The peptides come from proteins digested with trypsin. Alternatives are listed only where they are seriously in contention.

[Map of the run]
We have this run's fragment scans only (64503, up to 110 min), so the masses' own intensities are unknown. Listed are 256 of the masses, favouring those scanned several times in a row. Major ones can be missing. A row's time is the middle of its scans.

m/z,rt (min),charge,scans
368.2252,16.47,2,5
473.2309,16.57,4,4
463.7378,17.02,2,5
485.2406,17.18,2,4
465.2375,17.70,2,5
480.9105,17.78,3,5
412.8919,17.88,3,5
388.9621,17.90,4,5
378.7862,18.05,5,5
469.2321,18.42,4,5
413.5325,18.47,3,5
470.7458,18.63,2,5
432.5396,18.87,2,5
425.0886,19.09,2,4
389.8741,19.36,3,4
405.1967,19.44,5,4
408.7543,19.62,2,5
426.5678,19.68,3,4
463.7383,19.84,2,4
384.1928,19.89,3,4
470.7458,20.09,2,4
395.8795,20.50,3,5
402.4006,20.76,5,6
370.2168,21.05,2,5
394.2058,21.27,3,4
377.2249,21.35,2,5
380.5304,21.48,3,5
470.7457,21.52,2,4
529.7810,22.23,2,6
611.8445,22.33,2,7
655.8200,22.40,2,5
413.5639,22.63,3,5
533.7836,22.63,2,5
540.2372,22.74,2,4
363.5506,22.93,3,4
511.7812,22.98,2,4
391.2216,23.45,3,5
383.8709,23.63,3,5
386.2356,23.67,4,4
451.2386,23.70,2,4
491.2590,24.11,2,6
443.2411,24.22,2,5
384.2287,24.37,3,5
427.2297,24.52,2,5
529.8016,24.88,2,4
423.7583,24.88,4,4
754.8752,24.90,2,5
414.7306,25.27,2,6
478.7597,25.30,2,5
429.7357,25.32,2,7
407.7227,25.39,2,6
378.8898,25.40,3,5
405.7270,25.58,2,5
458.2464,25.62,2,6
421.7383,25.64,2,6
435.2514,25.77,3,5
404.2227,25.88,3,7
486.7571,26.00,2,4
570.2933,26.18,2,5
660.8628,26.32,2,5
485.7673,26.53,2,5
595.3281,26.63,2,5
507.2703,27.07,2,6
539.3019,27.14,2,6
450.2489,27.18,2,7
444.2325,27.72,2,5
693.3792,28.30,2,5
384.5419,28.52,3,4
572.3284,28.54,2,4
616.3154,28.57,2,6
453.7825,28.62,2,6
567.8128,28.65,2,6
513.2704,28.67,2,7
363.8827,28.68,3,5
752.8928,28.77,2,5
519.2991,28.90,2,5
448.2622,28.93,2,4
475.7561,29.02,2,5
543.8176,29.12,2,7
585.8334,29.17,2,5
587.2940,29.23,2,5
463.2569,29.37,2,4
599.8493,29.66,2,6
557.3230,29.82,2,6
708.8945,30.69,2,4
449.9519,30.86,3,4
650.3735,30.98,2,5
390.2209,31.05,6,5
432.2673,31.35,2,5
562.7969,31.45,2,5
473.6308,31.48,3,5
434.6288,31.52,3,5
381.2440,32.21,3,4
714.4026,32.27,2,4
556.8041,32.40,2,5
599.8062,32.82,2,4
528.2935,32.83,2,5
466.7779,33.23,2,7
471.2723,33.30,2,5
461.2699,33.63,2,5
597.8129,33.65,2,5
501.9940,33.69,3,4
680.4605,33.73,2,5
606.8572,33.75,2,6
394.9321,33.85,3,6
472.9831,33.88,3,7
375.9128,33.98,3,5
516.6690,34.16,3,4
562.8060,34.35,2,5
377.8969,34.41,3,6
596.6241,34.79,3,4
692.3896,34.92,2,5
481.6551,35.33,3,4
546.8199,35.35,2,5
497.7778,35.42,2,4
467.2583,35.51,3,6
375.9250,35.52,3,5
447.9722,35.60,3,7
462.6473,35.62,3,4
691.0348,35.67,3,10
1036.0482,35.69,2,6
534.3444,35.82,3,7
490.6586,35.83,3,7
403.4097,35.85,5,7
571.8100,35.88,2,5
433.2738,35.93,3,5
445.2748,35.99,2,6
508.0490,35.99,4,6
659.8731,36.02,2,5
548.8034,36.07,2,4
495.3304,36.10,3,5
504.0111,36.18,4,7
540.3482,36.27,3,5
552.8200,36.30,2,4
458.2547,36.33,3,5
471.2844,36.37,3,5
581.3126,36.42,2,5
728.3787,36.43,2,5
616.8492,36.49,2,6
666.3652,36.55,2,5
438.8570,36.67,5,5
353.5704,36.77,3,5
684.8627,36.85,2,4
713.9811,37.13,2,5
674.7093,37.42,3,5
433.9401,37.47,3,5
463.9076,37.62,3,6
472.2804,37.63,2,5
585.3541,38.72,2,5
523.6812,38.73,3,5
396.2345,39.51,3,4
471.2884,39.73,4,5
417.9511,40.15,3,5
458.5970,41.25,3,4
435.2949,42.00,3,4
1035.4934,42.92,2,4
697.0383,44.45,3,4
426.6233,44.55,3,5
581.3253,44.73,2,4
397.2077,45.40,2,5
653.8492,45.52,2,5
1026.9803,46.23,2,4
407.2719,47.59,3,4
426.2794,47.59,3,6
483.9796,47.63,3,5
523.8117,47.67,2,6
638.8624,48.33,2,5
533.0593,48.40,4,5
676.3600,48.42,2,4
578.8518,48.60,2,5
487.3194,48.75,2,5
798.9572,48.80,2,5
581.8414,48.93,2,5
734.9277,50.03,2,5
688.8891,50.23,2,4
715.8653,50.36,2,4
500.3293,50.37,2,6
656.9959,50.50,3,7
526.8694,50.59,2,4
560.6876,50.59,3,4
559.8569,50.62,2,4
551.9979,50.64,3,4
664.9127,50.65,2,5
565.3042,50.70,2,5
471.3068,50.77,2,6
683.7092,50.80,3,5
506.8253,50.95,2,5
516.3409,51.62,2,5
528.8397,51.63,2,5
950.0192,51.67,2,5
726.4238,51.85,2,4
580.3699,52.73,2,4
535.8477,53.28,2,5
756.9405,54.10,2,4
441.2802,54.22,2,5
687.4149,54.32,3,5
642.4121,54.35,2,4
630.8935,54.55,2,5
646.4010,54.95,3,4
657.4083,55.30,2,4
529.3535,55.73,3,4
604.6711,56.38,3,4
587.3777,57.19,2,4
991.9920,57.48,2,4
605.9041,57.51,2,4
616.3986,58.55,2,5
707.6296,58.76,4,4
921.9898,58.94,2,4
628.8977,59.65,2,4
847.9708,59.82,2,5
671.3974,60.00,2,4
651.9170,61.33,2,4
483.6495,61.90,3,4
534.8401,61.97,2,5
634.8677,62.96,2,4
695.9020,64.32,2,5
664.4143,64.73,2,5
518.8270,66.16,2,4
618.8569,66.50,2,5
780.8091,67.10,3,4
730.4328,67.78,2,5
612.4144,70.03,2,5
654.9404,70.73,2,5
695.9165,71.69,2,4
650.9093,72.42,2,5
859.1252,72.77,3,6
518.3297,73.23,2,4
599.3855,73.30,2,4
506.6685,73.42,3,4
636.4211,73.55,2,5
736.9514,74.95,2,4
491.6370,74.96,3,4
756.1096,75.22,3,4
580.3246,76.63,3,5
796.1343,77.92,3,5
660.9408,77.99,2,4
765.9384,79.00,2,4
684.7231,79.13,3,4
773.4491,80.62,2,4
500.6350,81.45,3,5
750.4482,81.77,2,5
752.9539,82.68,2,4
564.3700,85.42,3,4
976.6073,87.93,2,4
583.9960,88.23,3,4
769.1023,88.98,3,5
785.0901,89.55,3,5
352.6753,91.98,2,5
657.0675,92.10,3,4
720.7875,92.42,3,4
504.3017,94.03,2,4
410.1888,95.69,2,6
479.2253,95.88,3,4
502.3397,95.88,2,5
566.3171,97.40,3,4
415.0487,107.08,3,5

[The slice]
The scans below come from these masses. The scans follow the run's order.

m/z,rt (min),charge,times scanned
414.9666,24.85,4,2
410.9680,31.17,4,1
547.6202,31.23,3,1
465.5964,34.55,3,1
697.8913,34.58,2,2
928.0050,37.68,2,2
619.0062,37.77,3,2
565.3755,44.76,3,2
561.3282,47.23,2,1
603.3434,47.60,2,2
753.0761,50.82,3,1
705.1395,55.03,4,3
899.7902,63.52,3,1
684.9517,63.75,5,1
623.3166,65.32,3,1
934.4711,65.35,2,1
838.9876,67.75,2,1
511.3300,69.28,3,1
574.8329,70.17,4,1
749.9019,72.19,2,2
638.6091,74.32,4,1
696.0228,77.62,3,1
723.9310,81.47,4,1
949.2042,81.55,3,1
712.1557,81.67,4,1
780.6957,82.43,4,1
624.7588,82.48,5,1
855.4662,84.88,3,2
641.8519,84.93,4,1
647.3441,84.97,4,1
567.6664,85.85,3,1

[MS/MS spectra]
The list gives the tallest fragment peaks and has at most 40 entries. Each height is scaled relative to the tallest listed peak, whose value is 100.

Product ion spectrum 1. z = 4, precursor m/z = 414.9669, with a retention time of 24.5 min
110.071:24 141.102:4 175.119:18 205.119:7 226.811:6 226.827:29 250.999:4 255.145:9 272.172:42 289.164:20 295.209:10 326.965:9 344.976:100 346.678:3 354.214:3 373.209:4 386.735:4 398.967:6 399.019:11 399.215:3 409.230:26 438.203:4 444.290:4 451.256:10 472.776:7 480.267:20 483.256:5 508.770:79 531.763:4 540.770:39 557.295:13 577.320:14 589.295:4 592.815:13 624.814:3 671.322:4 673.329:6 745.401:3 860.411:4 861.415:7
Labelled peaks: 110.071 -> imm(H) | 175.119 -> y1 | 205.119 -> y3++ | 255.145 -> y2-NH3 | 272.172 -> y2 | 289.164 -> y5++ | 346.678 -> y6++ | 354.214 -> b3++ | 398.967 -> p-CH4SO++++ | 399.215 -> p-CH4SO++++ isotope | 409.230 -> y3 | 480.267 -> y4 | 483.256 -> b5++ | 531.763 -> b6-H2O++ | 540.770 -> b6++ | 577.320 -> y5 | 589.295 -> b7++ | 624.814 -> b8++
Proposed sequence: (+304.21)-RM(+15.99)VEEDPAHPR
Certainty: confident, 99%
Other possibilities: none found

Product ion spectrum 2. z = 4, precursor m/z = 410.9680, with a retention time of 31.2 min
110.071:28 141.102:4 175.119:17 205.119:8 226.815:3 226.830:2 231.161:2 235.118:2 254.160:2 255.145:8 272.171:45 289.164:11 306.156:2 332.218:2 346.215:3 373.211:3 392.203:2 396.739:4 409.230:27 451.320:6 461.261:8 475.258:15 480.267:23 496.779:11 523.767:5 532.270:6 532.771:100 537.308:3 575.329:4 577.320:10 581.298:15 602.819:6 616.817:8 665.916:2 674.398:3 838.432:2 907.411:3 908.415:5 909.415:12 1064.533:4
Against scan 1, this peptide measures about 16.00 Da lighter. The peaks in common include that scan's y1, y2, y3, y3++, y4, y5 and y5++. Moved by the same mass, divided by the ion's charge: that scan's b3++ to 346.215, b5++ to 475.258, b6++ to 532.771, b7++ to 581.298, b8++ to 616.817.
Labelled peaks: 110.071 -> imm(H) | 175.119 -> y1 | 205.119 -> y3++ | 231.161 -> b1++ | 235.118 -> internal HP | 254.160 -> y2-H2O | 255.145 -> y2-NH3 | 272.171 -> y2 | 289.164 -> y5++ | 306.156 -> internal PAH | 346.215 -> b3++ | 392.203 -> y3-NH3 | 409.230 -> y3 | 475.258 -> b5++ | 480.267 -> y4 | 523.767 -> b6-H2O++ | 532.771 -> b6++ | 575.329 -> b2-NH3 | 577.320 -> y5 | 581.298 -> b7++ | 616.817 -> b8++ | 674.398 -> b3-NH3 | 1064.533 -> b6
Proposed sequence: (+304.21)-RMVEEDPAHPR
Certainty: confident, 99%
Other possibilities: none found

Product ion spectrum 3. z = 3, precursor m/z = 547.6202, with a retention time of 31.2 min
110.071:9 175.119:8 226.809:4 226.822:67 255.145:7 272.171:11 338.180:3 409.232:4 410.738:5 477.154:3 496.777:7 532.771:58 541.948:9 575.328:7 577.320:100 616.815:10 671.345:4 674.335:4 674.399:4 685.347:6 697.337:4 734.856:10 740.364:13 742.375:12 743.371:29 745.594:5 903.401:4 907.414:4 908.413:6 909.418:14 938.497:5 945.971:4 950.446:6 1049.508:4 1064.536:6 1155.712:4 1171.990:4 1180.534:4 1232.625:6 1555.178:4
Same neutral mass as scan 2, in a different charge state and at about the same time. Shared peaks include scan 2's b6, b6++, b8++, y1, y2, y3 and y5.
Labelled peaks: 110.071 -> imm(H) | 175.119 -> y1 | 255.145 -> y2-NH3 | 272.171 -> y2 | 409.232 -> y3 | 410.738 -> b4++ | 532.771 -> b6++ | 541.948 -> p-NH3+++ | 575.328 -> b2-NH3 | 577.320 -> y5 | 616.815 -> b8++ | 674.335 -> y6-H2O | 674.399 -> b3-NH3 | 685.347 -> b9++ | 1049.508 -> y9 | 1064.536 -> b6 | 1180.534 -> y10 | 1232.625 -> b8
Proposed sequence: (+304.21)-RMVEEDPAHPR
Certainty: confident, 99%
Other possibilities: none found

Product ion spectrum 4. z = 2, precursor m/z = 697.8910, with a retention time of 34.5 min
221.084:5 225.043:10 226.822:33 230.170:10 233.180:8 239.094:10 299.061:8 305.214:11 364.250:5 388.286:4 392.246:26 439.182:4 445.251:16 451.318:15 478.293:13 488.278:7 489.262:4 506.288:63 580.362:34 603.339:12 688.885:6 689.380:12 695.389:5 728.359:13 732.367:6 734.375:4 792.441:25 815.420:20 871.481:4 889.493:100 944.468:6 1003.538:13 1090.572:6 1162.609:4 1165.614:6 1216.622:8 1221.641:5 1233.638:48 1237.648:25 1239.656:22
Labelled peaks: 305.214 -> tag ion | 364.250 -> a1 | 392.246 -> b1 | 439.182 -> internal PPDE | 445.251 -> y5++ | 451.318 -> y1 | 478.293 -> a2 | 488.278 -> b2-H2O | 489.262 -> b2-NH3 | 506.288 -> b2 | 580.362 -> y2 | 603.339 -> b3 | 688.885 -> p-H2O++ | 689.380 -> p-NH3++ | 695.389 -> y3 | 792.441 -> y4 | 815.420 -> b5 | 871.481 -> y5-H2O | 889.493 -> y5 | 944.468 -> b6 | 1003.538 -> y6
Proposed sequence: (+304.21)-SNPPDEK(+304.21)
Certainty: confident, 99%
Other possibilities: none found

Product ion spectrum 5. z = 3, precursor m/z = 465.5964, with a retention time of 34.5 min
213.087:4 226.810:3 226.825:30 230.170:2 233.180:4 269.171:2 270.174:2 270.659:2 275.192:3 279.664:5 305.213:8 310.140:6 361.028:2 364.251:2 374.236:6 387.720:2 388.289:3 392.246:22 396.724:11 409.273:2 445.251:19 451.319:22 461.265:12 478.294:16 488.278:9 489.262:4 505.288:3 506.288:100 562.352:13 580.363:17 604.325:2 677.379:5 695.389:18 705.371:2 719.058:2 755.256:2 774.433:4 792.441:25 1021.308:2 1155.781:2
The same neutral mass as scan 4, at another charge and at about the same time. The peaks in common include scan 4's b1, b2, y1, y2, y3, y4 and y5++.
Labelled peaks: 213.087 -> internal PD | 305.213 -> tag ion | 310.140 -> internal PPD | 364.251 -> a1 | 387.720 -> y4-H2O++ | 392.246 -> b1 | 396.724 -> y4++ | 445.251 -> y5++ | 451.319 -> y1 | 478.294 -> a2 | 488.278 -> b2-H2O | 489.262 -> b2-NH3 | 506.288 -> b2 | 562.352 -> y2-H2O | 580.363 -> y2 | 677.379 -> y3-H2O | 695.389 -> y3 | 774.433 -> y4-H2O | 792.441 -> y4
Proposed sequence: (+304.21)-SNPPDEK(+304.21)
Certainty: confident, 99%
Other possibilities: none found

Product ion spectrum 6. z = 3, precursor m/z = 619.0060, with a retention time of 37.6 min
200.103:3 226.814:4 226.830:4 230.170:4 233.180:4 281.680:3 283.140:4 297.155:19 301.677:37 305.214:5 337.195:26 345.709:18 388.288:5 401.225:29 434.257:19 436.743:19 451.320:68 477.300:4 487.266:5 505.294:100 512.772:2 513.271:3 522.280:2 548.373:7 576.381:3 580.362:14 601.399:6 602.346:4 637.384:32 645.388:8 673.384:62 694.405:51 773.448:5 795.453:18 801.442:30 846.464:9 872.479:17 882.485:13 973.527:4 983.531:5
Labelled peaks: 200.103 -> internal AQ | 281.680 -> y2-H2O++ | 297.155 -> internal PAQ | 305.214 -> tag ion | 434.257 -> b1 | 451.320 -> y1 | 477.300 -> a2 | 505.294 -> b2 | 580.362 -> y2 | 602.346 -> b3 | 637.384 -> y3 | 645.388 -> a4 | 673.384 -> b4 | 694.405 -> y4 | 773.448 -> a5 | 795.453 -> y5 | 801.442 -> b5 | 872.479 -> b6 | 882.485 -> y6 | 973.527 -> b7 | 983.531 -> y7
Proposed sequence: (+304.21)-EAPAQATSTGGEK(+304.21)
Certainty: confident, 99%
Other possibilities: none found

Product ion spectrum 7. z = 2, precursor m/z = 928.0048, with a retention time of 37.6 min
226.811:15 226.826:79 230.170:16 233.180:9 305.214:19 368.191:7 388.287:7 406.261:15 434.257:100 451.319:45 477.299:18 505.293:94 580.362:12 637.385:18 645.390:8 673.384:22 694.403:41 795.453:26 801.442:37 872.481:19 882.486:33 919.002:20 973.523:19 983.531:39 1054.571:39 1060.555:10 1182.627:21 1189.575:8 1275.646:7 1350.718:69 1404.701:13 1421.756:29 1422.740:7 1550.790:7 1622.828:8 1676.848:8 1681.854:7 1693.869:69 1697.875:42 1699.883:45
Same neutral mass as scan 6, at another charge and at about the same time. The peaks in common include scan 6's b7, y1, y2, y3, y4, y5, y6 and y7.
Labelled peaks: 305.214 -> tag ion | 368.191 -> internal APAQ | 406.261 -> a1 | 434.257 -> b1 | 451.319 -> y1 | 477.299 -> a2 | 505.293 -> b2 | 580.362 -> y2 | 637.385 -> y3 | 645.390 -> a4 | 673.384 -> b4 | 694.403 -> y4 | 795.453 -> y5 | 801.442 -> b5 | 872.481 -> b6 | 882.486 -> y6 | 919.002 -> p-H2O++ | 973.523 -> b7 | 983.531 -> y7 | 1054.571 -> y8 | 1060.555 -> b8 | 1182.627 -> y9 | 1275.646 -> b11 | 1350.718 -> y11 | 1404.701 -> b12 | 1421.756 -> y12
Proposed sequence: (+304.21)-EAPAQATSTGGEK(+304.21)
Certainty: confident, 99%
Other possibilities: none found

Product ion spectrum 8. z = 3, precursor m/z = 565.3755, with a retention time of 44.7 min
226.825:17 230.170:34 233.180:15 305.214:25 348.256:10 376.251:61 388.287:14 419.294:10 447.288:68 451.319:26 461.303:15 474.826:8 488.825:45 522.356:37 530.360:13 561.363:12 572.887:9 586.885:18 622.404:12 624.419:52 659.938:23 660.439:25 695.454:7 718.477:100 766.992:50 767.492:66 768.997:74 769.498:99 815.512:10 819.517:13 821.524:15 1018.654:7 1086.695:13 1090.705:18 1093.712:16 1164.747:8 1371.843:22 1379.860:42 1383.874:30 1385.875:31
Labelled peaks: 305.214 -> tag ion | 348.256 -> a1 | 376.251 -> b1 | 419.294 -> a2 | 447.288 -> b2 | 451.319 -> y1 | 488.825 -> b4++ | 522.356 -> y2 | 586.885 -> b6++ | 622.404 -> b7++ | 624.419 -> y6++ | 659.938 -> y7++ | 660.439 -> y7++ isotope | 718.477 -> y4
Proposed sequence: (+304.21)-AAPK(+304.21)PVAK(+304.21)
Certainty: likely, 80%
Other possibilities: none found

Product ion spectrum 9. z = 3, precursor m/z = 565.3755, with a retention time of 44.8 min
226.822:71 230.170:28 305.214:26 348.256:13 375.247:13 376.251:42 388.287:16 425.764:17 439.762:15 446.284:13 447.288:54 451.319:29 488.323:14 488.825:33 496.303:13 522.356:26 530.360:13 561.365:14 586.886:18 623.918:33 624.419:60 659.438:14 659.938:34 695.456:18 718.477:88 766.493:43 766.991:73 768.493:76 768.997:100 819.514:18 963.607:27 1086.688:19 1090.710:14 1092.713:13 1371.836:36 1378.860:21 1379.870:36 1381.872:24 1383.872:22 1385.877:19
Labelled peaks: 305.214 -> tag ion | 348.256 -> a1 | 376.251 -> b1 | 447.288 -> b2 | 451.319 -> y1 | 488.825 -> b4++ | 522.356 -> y2 | 586.886 -> b6++ | 624.419 -> y6++ | 659.938 -> y7++ | 718.477 -> y4
Proposed sequence: (+304.21)-AAPK(+304.21)PVAK(+304.21)
Certainty: likely, 80%
Other possibilities: none found

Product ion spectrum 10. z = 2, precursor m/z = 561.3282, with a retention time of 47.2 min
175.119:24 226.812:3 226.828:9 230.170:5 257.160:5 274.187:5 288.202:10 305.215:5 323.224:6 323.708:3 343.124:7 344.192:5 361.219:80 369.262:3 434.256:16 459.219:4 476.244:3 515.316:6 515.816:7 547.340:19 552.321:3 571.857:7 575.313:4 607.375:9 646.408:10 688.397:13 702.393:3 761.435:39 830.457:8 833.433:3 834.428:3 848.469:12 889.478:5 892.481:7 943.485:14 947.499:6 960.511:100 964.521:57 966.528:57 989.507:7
Labelled peaks: 175.119 -> y1 | 257.160 -> y2-NH3 | 274.187 -> y2 | 305.215 -> tag ion | 344.192 -> y3-NH3 | 361.219 -> y3 | 434.256 -> b1 | 459.219 -> y4-NH3 | 476.244 -> y4 | 547.340 -> b2 | 552.321 -> p-H2O++ | 575.313 -> y5 | 646.408 -> b3 | 688.397 -> y6 | 761.435 -> b4 | 830.457 -> b5-H2O | 848.469 -> b5
Proposed sequence: (+304.21)-EIVDSVR
Certainty: confident, 99%
Other possibilities: none found

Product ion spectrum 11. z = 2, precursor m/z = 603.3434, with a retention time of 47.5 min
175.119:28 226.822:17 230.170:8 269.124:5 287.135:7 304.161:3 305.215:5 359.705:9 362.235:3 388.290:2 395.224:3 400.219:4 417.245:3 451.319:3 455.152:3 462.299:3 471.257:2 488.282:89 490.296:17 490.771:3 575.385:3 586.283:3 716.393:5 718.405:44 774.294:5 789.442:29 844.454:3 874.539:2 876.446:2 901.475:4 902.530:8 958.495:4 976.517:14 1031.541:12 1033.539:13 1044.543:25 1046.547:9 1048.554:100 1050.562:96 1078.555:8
Labelled peaks: 175.119 -> y1 | 287.135 -> y2-NH3 | 304.161 -> y2 | 305.215 -> tag ion | 362.235 -> b1 | 400.219 -> y3-NH3 | 417.245 -> y3 | 462.299 -> a2 | 471.257 -> y4-NH3 | 488.282 -> y4 | 490.296 -> b2 | 575.385 -> a3 | 586.283 -> y5-NH3 | 716.393 -> y6 | 718.405 -> b4 | 789.442 -> b5 | 844.454 -> y7 | 902.530 -> b6
Proposed sequence: (+304.21)-GQIDALER
Certainty: confident, 99%
Other possibilities: none found

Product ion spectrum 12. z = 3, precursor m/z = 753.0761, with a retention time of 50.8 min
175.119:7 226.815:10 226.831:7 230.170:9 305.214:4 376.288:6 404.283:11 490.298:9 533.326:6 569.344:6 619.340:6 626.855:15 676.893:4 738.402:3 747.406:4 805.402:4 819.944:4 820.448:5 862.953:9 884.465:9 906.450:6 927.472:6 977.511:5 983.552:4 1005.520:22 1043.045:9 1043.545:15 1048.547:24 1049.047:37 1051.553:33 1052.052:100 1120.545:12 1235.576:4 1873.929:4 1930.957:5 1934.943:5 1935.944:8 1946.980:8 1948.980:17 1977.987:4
Labelled peaks: 175.119 -> y1 | 305.214 -> tag ion | 376.288 -> a1 | 404.283 -> b1 | 490.298 -> y4 | 533.326 -> b2 | 569.344 -> b5++ | 619.340 -> y5 | 626.855 -> b6++ | 747.406 -> p-NH3+++ | 805.402 -> y7 | 819.944 -> b10++ | 820.448 -> b10++ isotope | 862.953 -> y13++ | 884.465 -> b11++ | 906.450 -> y8 | 927.472 -> y14++ | 1005.520 -> y9 | 1120.545 -> y10 | 1235.576 -> y11
Proposed sequence: (+304.21)-VEGK(+304.21)DDVTGEELTTR
Certainty: confident, 99%
Other possibilities: none found

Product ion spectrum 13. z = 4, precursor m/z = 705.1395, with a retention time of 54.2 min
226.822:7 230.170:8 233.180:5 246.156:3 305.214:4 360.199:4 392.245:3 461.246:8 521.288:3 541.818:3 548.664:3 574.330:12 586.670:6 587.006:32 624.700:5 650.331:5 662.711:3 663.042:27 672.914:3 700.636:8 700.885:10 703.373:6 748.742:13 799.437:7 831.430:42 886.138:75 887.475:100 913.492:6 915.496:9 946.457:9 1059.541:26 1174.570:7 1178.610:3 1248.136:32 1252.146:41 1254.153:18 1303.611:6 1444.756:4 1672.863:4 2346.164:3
Labelled peaks: 246.156 -> y2 | 305.214 -> tag ion | 360.199 -> y3 | 392.245 -> b1 | 461.246 -> y4 | 521.288 -> b2 | 541.818 -> b4++ | 548.664 -> b6+++ | 574.330 -> y5 | 587.006 -> b7+++ | 624.700 -> b8+++ | 650.331 -> b3 | 663.042 -> b9+++ | 700.636 -> p-H2O++++ | 700.885 -> p-NH3++++ | 703.373 -> y6 | 748.742 -> b11+++ | 831.430 -> y7 | 946.457 -> y8 | 1059.541 -> y9 | 1174.570 -> y10 | 1303.611 -> y11
Proposed sequence: (+304.21)-SEEK(+304.21)K(+304.21)EDIDQEITNAR
Certainty: confident, 99%
Other possibilities: none found

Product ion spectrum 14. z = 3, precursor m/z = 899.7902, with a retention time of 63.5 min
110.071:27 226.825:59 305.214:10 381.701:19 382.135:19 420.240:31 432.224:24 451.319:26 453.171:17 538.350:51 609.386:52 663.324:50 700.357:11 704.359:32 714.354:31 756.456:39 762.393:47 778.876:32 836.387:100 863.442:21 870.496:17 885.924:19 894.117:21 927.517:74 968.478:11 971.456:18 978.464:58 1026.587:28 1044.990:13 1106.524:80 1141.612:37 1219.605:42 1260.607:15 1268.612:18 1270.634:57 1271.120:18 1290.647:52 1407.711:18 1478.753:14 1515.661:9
Labelled peaks: 110.071 -> imm(H) | 305.214 -> tag ion | 382.135 -> internal HED | 420.240 -> b1 | 451.319 -> y1 | 453.171 -> internal AHED | 538.350 -> y2 | 609.386 -> y3 | 663.324 -> b3 | 704.359 -> y10++ | 714.354 -> b10++ | 756.456 -> y4 | 762.393 -> b4 | 778.876 -> b11++ | 836.387 -> b12++ | 863.442 -> b5 | 870.496 -> y5 | 885.924 -> b13++ | 894.117 -> p-NH3+++ | 927.517 -> y6 | 968.478 -> y15++ | 971.456 -> b15++ | 978.464 -> b6 | 1026.587 -> y7 | 1044.990 -> b16++ | 1106.524 -> b7 | 1141.612 -> y8 | 1219.605 -> b8 | 1290.647 -> b9 | 1407.711 -> y10 | 1478.753 -> y11
Proposed sequence: (+304.21)-DQDVTDQIAHEDVGNFASK(+304.21)
Certainty: confident, 99%
Other possibilities: none found

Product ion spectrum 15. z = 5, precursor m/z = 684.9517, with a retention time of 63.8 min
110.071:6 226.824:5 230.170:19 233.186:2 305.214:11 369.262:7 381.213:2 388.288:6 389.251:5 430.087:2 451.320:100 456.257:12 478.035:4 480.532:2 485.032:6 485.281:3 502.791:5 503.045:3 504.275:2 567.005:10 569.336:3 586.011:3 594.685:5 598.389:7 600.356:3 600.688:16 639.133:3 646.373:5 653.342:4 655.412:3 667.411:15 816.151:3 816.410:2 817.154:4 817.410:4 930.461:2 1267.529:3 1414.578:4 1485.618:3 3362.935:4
Labelled peaks: no assignments
Proposed sequence: unknown

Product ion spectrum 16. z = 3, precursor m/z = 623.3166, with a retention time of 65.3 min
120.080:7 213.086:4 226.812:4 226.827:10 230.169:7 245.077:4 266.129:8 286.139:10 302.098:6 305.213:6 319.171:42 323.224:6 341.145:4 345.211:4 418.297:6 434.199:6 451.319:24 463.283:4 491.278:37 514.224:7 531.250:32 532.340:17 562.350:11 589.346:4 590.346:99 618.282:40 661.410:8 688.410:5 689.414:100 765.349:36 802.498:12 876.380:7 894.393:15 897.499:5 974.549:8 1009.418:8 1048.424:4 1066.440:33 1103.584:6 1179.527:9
Labelled peaks: 120.080 -> imm(F) | 213.086 -> internal PD | 245.077 -> internal DE | 266.129 -> y5++ | 286.139 -> internal LGD | 302.098 -> internal GDE | 305.213 -> tag ion | 319.171 -> y3 | 434.199 -> y4 | 463.283 -> a2 | 491.278 -> b2 | 514.224 -> y5-NH3 | 531.250 -> y5 | 562.350 -> a3 | 590.346 -> b3 | 618.282 -> y6 | 689.414 -> b4 | 765.349 -> y7 | 802.498 -> b5 | 876.380 -> y8-H2O | 894.393 -> y8 | 974.549 -> b7 | 1009.418 -> y9 | 1048.424 -> y10-H2O | 1066.440 -> y10 | 1103.584 -> b8 | 1179.527 -> y11
Proposed sequence: (+304.21)-GEVVLGDEFSPDGSR
Certainty: confident, 99%
Other possibilities: none found

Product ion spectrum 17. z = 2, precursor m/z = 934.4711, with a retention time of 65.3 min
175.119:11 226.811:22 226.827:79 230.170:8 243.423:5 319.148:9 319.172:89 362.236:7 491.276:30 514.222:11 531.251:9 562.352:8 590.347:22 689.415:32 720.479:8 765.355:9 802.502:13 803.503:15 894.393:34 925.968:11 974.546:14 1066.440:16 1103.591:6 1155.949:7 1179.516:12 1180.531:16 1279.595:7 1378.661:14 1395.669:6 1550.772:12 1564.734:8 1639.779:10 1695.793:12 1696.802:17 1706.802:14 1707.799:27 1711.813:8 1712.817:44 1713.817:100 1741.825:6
The same neutral mass as scan 16, at another charge and at about the same time. Shared peaks include scan 16's b7, b8, y3, y5, y7, y8, y10 and y11.
Labelled peaks: 175.119 -> y1 | 319.172 -> y3 | 362.236 -> b1 | 491.276 -> b2 | 514.222 -> y5-NH3 | 531.251 -> y5 | 562.352 -> a3 | 590.347 -> b3 | 689.415 -> b4 | 765.355 -> y7 | 802.502 -> b5 | 894.393 -> y8 | 974.546 -> b7 | 1066.440 -> y10 | 1103.591 -> b8 | 1179.516 -> y11
Proposed sequence: (+304.21)-GEVVLGDEFSPDGSR
Certainty: confident, 99%
Other possibilities: none found

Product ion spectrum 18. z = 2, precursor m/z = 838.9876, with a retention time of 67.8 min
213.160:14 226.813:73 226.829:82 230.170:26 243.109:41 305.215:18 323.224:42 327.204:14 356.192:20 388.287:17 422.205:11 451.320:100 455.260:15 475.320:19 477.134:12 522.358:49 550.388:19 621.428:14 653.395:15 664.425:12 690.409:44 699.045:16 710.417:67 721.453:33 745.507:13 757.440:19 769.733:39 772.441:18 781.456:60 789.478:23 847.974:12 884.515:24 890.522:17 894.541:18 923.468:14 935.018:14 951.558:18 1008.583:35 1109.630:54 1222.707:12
Labelled peaks: 213.160 -> b2 | 243.109 -> internal NQ | 305.215 -> tag ion | 327.204 -> b3 | 356.192 -> internal INQ | 451.320 -> y1 | 455.260 -> b4 | 522.358 -> y2 | 653.395 -> y3 | 710.417 -> y4 | 781.456 -> y5 | 894.541 -> y6 | 951.558 -> y7 | 1008.583 -> y8 | 1109.630 -> y9 | 1222.707 -> y10
Proposed sequence: VINQLTGGLAGMAK(+304.21)
Certainty: confident, 99%
Other possibilities: none found

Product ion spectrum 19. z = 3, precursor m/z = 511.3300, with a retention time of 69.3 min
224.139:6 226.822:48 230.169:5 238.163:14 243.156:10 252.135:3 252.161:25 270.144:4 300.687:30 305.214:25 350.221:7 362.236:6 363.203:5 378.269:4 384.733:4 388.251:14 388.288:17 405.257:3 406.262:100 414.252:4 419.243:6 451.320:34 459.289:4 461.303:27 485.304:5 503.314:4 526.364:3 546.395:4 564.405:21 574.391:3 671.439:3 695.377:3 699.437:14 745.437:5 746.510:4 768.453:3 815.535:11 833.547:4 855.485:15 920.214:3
Labelled peaks: 252.135 -> internal S(-18.01)SL-H2O | 270.144 -> internal S(-18.01)SL | 305.214 -> tag ion | 363.203 -> internal PPVS(-18.01) | 378.269 -> a1 | 406.262 -> b1 | 451.320 -> y1 | 485.304 -> b2-H2O | 503.314 -> b2 | 546.395 -> y2-H2O | 564.405 -> y2 | 671.439 -> a4 | 699.437 -> b4 | 746.510 -> y4-H2O | 768.453 -> b5 | 815.535 -> y5-H2O | 833.547 -> y5 | 855.485 -> b6
Proposed sequence: (+304.21)-TPPVS(-18.01)SLIK(+304.21)
Certainty: possible, 60%
Other possibilities: (+304.21)-TPPVSS(-18.01)LIK(+304.21) (unlikely, 30%)

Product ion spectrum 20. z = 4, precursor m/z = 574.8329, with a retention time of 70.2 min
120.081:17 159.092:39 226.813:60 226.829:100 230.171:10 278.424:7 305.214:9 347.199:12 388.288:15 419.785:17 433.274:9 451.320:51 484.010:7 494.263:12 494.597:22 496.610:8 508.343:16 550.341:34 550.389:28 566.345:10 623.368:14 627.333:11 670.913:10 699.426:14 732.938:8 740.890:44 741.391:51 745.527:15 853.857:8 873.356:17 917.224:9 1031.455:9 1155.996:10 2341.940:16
Labelled peaks: 120.081 -> imm(F) | 305.214 -> tag ion | 419.785 -> b2++ | 451.320 -> y1 | 508.343 -> y2 | 550.341 -> b4++ | 623.368 -> y3 | 670.913 -> b6++ | 699.426 -> b7++
Proposed sequence: (+304.21)-TK(+304.21)FNLQGFEDGK(+304.21)
Certainty: confident, 99%
Other possibilities: none found

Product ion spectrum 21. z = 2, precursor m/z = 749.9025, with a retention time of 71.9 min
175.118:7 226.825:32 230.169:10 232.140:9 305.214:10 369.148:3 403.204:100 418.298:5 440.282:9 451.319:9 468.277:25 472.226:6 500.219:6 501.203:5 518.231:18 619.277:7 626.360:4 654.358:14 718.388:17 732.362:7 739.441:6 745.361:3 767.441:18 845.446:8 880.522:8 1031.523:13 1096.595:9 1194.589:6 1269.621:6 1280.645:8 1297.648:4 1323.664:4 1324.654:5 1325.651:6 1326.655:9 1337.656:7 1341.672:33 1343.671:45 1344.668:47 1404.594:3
Labelled peaks: 175.118 -> y1 | 232.140 -> y2 | 305.214 -> tag ion | 403.204 -> y4 | 440.282 -> a1 | 468.277 -> b1 | 501.203 -> y5-NH3 | 518.231 -> y5 | 619.277 -> y6 | 626.360 -> a2 | 654.358 -> b2 | 732.362 -> y7 | 739.441 -> a3 | 767.441 -> b3 | 845.446 -> y8 | 880.522 -> b4 | 1031.523 -> y9 | 1096.595 -> b6
Proposed sequence: (+304.21)-YWLITN(+0.98)GNGR
Certainty: confident, 99%
Other possibilities: none found

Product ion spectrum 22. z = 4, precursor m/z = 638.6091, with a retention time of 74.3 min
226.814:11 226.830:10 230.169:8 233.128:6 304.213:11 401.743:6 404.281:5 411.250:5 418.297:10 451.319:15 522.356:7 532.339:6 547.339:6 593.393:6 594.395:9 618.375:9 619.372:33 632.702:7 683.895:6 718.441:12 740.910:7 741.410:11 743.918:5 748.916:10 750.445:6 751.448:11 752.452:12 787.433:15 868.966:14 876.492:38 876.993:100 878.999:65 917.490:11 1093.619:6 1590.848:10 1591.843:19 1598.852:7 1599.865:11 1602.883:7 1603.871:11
Labelled peaks: 304.213 -> y2++ | 404.281 -> b1 | 619.372 -> b3 | 718.441 -> b4 | 743.918 -> y10++ | 787.433 -> y11++ | 868.966 -> y12++ | 917.490 -> y13++
Proposed sequence: (+304.21)-VTNVPYSGFNESVVFK(+304.21)R
Certainty: probable, 90%
Other possibilities: none found

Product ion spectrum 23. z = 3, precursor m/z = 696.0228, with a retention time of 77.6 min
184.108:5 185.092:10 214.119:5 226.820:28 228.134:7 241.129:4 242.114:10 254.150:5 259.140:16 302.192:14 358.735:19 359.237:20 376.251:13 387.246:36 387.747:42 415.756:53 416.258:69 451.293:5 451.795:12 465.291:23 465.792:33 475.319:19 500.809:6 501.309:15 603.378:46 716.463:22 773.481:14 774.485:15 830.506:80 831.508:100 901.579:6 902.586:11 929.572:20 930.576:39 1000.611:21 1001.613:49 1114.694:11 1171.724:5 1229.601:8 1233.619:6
Labelled peaks: 475.319 -> b2 | 603.378 -> b4 | 716.463 -> b5 | 773.481 -> b6
Proposed sequence: (+304.21)-GLGALGYTM(+15.99)Q(+0.98)RPTEDR
Certainty: possible, 50%
Other possibilities: none found

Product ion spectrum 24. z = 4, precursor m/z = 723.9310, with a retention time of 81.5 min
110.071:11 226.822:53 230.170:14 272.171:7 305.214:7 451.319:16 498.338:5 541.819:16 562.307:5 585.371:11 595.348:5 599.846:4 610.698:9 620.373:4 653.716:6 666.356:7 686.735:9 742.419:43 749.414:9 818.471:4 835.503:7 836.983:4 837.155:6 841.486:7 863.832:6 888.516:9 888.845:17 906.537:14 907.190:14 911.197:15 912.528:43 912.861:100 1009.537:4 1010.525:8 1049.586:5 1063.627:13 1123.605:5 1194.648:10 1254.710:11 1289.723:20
Labelled peaks: 110.071 -> imm(H) | 272.171 -> y2 | 305.214 -> tag ion | 498.338 -> y4 | 541.819 -> b4++ | 585.371 -> y5 | 610.698 -> b8+++ | 653.716 -> b9+++ | 686.735 -> b10+++ | 906.537 -> b8-H2O++ | 1063.627 -> y9
Proposed sequence: (+304.21)-TEK(+304.21)DSLK(+304.21)DEVLHSLLPR
Certainty: confident, 99%
Other possibilities: none found

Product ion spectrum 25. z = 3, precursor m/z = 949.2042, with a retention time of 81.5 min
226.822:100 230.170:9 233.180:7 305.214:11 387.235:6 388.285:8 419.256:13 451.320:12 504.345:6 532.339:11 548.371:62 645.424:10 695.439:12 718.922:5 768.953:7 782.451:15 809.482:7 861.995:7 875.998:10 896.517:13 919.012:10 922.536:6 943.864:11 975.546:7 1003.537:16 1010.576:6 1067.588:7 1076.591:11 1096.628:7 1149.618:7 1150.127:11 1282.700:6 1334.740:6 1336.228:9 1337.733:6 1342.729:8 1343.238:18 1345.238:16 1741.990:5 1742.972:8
Labelled peaks: 305.214 -> tag ion | 419.256 -> b1 | 451.320 -> y1 | 504.345 -> a2 | 532.339 -> b2 | 548.371 -> y2 | 645.424 -> b3 | 695.439 -> y3 | 782.451 -> b8++ | 809.482 -> y4 | 896.517 -> y5 | 919.012 -> b10++ | 975.546 -> b11++ | 1003.537 -> b6 | 1096.628 -> y7 | 1149.618 -> b14++ | 1150.127 -> b14++ isotope | 1282.700 -> y8
Proposed sequence: (+304.21)-NLLNEDK(+304.21)QWSLSNFPK(+304.21)
Certainty: confident, 99%
Other possibilities: none found

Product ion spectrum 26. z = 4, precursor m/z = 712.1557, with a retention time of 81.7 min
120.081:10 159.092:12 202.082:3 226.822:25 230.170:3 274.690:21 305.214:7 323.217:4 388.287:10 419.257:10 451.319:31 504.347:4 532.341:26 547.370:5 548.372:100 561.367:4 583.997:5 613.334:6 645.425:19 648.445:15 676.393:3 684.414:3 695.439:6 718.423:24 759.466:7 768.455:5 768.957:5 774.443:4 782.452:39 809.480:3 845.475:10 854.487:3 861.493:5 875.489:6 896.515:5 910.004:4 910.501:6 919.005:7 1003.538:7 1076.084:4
Same neutral mass as scan 25, at another charge and at about the same time. Recurring here: that scan's b6, b8++, b10++, y1, y2, y3, y4 and y5.
Labelled peaks: 120.081 -> imm(F) | 159.092 -> imm(W) | 202.082 -> internal SN | 274.690 -> y2++ | 305.214 -> tag ion | 419.257 -> b1 | 451.319 -> y1 | 504.347 -> a2 | 532.341 -> b2 | 548.372 -> y2 | 561.367 -> internal K(+304.21)Q | 645.425 -> b3 | 676.393 -> internal DK(+304.21)Q | 695.439 -> y3 | 718.423 -> b7++ | 759.466 -> b4 | 782.452 -> b8++ | 809.480 -> y4 | 875.489 -> b9++ | 896.515 -> y5 | 910.004 -> b10-H2O++ | 910.501 -> b10-NH3++ | 919.005 -> b10++ | 1003.538 -> b6 | 1076.084 -> b13++
Proposed sequence: (+304.21)-NLLNEDK(+304.21)QWSLSNFPK(+304.21)
Certainty: confident, 99%
Other possibilities: none found

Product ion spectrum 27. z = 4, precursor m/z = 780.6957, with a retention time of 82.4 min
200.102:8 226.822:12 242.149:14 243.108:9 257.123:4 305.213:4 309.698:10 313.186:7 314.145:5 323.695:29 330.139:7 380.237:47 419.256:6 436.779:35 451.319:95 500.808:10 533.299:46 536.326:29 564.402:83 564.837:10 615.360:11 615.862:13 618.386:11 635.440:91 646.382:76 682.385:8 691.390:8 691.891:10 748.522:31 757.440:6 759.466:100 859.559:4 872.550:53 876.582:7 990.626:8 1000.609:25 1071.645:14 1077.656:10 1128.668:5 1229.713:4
Labelled peaks: 200.102 -> internal QA | 242.149 -> internal LQ | 243.108 -> internal NQ | 257.123 -> internal QAG | 305.213 -> tag ion | 313.186 -> internal LQA | 314.145 -> internal QAN | 330.139 -> internal NQS | 419.256 -> b1 | 451.319 -> y1 | 533.299 -> b2 | 564.402 -> y2 | 618.386 -> a3 | 635.440 -> y3 | 646.382 -> b3 | 748.522 -> y4 | 759.466 -> b4 | 859.559 -> y5-NH3 | 872.550 -> b5 | 876.582 -> y5 | 990.626 -> y6 | 1000.609 -> b6 | 1071.645 -> b7 | 1077.656 -> y7 | 1128.668 -> b8 | 1229.713 -> b9
Proposed sequence: (+304.21)-NNILLQAGTSTLAQANQSNQLALK(+304.21)
Certainty: confident, 99%
Other possibilities: none found

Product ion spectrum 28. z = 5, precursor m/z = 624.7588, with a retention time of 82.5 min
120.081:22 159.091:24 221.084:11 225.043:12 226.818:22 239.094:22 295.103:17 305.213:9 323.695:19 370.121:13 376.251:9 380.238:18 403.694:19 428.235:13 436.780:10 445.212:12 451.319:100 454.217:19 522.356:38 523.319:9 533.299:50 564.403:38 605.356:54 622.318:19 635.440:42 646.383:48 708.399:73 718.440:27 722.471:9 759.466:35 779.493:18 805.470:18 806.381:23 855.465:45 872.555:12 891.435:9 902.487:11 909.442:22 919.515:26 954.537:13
The same neutral mass as scan 27, in a different charge state and at about the same time. Recurring here: that scan's b2, b3, b4, b5, y1, y2 and y3.
Labelled peaks: 305.213 -> tag ion | 451.319 -> y1 | 533.299 -> b2 | 564.403 -> y2 | 635.440 -> y3 | 646.383 -> b3 | 759.466 -> b4 | 872.555 -> b5
Proposed sequence: (+304.21)-NNILLQAGTSTLAQANQSNQLALK(+304.21)
Certainty: probable, 90%
Other possibilities: none found

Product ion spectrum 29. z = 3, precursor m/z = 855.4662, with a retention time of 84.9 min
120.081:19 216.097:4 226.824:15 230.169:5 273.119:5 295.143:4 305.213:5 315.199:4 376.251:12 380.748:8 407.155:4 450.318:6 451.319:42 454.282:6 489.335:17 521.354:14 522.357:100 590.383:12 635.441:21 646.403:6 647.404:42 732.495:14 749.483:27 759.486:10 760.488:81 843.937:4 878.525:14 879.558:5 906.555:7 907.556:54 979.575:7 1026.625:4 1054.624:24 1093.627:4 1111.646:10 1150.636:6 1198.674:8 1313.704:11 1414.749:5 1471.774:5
Labelled peaks: 120.081 -> imm(F) | 216.097 -> internal NT | 273.119 -> internal TGN | 295.143 -> internal FF | 305.213 -> tag ion | 376.251 -> b1 | 407.155 -> internal FGSD | 451.319 -> y1 | 489.335 -> b2 | 522.357 -> y2 | 590.383 -> b3 | 635.441 -> y3 | 647.404 -> b4 | 732.495 -> a5 | 749.483 -> y4 | 760.488 -> b5 | 878.525 -> y5 | 879.558 -> a6 | 907.556 -> b6 | 979.575 -> y6 | 1026.625 -> a7 | 1054.624 -> b7 | 1111.646 -> b8 | 1150.636 -> y8 | 1198.674 -> b9 | 1313.704 -> b10 | 1414.749 -> b11 | 1471.774 -> b12
Proposed sequence: (+304.21)-AITGIFFGSDTGNTENIAK(+304.21)
Certainty: confident, 99%
Other possibilities: none found

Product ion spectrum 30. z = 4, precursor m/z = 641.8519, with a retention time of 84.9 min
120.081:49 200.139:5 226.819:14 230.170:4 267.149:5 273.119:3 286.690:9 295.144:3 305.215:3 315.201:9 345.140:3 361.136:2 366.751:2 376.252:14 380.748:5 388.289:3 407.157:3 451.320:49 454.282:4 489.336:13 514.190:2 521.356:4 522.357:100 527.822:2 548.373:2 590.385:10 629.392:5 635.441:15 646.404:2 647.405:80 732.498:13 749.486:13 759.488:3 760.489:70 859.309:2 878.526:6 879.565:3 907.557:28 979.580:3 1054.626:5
Same neutral mass as scan 29, in a different charge state and at about the same time. Shared peaks include that scan's b6, b7, y1, y2, y3, y4, y5 and y6.
Labelled peaks: 120.081 -> imm(F) | 267.149 -> internal FF-CO | 273.119 -> internal TGN | 295.144 -> internal FF | 305.215 -> tag ion | 345.140 -> internal NTE | 361.136 -> internal GSDT | 376.252 -> b1 | 407.157 -> internal FGSD | 451.320 -> y1 | 489.336 -> b2 | 522.357 -> y2 | 590.385 -> b3 | 629.392 -> b4-H2O | 635.441 -> y3 | 647.405 -> b4 | 732.498 -> a5 | 749.486 -> y4 | 760.489 -> b5 | 878.526 -> y5 | 879.565 -> a6 | 907.557 -> b6 | 979.580 -> y6 | 1054.626 -> b7
Proposed sequence: (+304.21)-AITGIFFGSDTGNTENIAK(+304.21)
Certainty: confident, 99%
Other possibilities: none found

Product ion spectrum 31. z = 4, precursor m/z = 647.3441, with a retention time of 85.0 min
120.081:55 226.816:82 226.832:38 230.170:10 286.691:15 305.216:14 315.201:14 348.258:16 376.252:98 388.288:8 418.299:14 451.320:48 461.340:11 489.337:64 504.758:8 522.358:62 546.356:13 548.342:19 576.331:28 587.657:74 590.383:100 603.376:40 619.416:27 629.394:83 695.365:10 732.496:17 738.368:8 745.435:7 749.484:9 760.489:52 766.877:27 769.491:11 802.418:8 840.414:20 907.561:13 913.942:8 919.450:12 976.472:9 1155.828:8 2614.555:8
Against scan 30, this peptide measures about 21.97 Da heavier. The peaks in common include that scan's b1, b2, b3, b5, b6, y1, y2 and y4.
Labelled peaks: 120.081 -> imm(F) | 305.216 -> tag ion | 348.258 -> a1 | 376.252 -> b1 | 451.320 -> y1 | 461.340 -> a2 | 489.337 -> b2 | 522.358 -> y2 | 590.383 -> b3 | 629.394 -> b4-H2O | 732.496 -> a5 | 738.368 -> y11++ | 749.484 -> y4 | 760.489 -> b5 | 766.877 -> y12++ | 840.414 -> y13++ | 907.561 -> b6 | 913.942 -> y14++
Proposed sequence: (+304.21)-AITGIFFGSDTGNTENIAK(+304.21) + a sodium ion in place of a proton (+21.982 Da) (site open)
Certainty: probable, 90%
Other possibilities: none found

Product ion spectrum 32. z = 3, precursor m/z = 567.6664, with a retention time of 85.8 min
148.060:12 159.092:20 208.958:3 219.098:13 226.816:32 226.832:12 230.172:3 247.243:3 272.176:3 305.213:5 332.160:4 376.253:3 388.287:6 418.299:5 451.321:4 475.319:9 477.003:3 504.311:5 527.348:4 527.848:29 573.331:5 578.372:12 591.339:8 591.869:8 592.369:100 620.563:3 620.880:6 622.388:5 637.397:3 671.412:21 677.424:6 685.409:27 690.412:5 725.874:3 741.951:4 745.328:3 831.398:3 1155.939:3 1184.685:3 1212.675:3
Labelled peaks: 148.060 -> y1 | 159.092 -> imm(W) | 219.098 -> y2 | 305.213 -> tag ion | 418.299 -> b1 | 475.319 -> b2 | 527.848 -> b4++ | 592.369 -> b5++ | 622.388 -> b3 | 637.397 -> internal GFK(+304.21) | 685.409 -> b6++ | 741.951 -> b7++
Proposed sequence: (+304.21)-LGFK(+304.21)EWLAE
Certainty: confident, 99%
Other possibilities: none found

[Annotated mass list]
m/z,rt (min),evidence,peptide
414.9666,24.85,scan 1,(+304.21)-RM(+15.99)VEEDPAHPR
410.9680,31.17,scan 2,(+304.21)-RMVEEDPAHPR
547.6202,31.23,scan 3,(+304.21)-RMVEEDPAHPR
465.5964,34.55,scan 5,(+304.21)-SNPPDEK(+304.21)
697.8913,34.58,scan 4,(+304.21)-SNPPDEK(+304.21)
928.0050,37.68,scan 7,(+304.21)-EAPAQATSTGGEK(+304.21)
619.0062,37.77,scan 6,(+304.21)-EAPAQATSTGGEK(+304.21)
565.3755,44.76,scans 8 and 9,(+304.21)-AAPK(+304.21)PVAK(+304.21) (uncertain)
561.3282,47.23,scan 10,(+304.21)-EIVDSVR
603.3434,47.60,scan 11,(+304.21)-GQIDALER
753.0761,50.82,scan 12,(+304.21)-VEGK(+304.21)DDVTGEELTTR
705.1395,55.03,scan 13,(+304.21)-SEEK(+304.21)K(+304.21)EDIDQEITNAR
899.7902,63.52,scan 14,(+304.21)-DQDVTDQIAHEDVGNFASK(+304.21)
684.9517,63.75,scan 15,unassigned
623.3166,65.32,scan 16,(+304.21)-GEVVLGDEFSPDGSR
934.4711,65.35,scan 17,(+304.21)-GEVVLGDEFSPDGSR
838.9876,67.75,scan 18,VINQLTGGLAGMAK(+304.21)
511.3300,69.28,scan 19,(+304.21)-TPPVS(-18.01)SLIK(+304.21) (site uncertain)
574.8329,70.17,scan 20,(+304.21)-TK(+304.21)FNLQGFEDGK(+304.21)
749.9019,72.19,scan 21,(+304.21)-YWLITN(+0.98)GNGR
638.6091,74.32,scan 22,(+304.21)-VTNVPYSGFNESVVFK(+304.21)R
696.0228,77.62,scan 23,(+304.21)-GLGALGYTM(+15.99)Q(+0.98)RPTEDR (uncertain)
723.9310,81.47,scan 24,(+304.21)-TEK(+304.21)DSLK(+304.21)DEVLHSLLPR
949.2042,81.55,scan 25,(+304.21)-NLLNEDK(+304.21)QWSLSNFPK(+304.21)
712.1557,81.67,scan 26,(+304.21)-NLLNEDK(+304.21)QWSLSNFPK(+304.21)
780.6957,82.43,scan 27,(+304.21)-NNILLQAGTSTLAQANQSNQLALK(+304.21)
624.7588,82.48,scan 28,(+304.21)-NNILLQAGTSTLAQANQSNQLALK(+304.21)
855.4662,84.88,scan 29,(+304.21)-AITGIFFGSDTGNTENIAK(+304.21)
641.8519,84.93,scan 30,(+304.21)-AITGIFFGSDTGNTENIAK(+304.21)
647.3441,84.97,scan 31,"(+304.21)-AITGIFFGSDTGNTENIAK(+304.21) plus a sodium ion in place of a proton (+21.982 Da), site not determined"
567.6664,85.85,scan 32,(+304.21)-LGFK(+304.21)EWLAE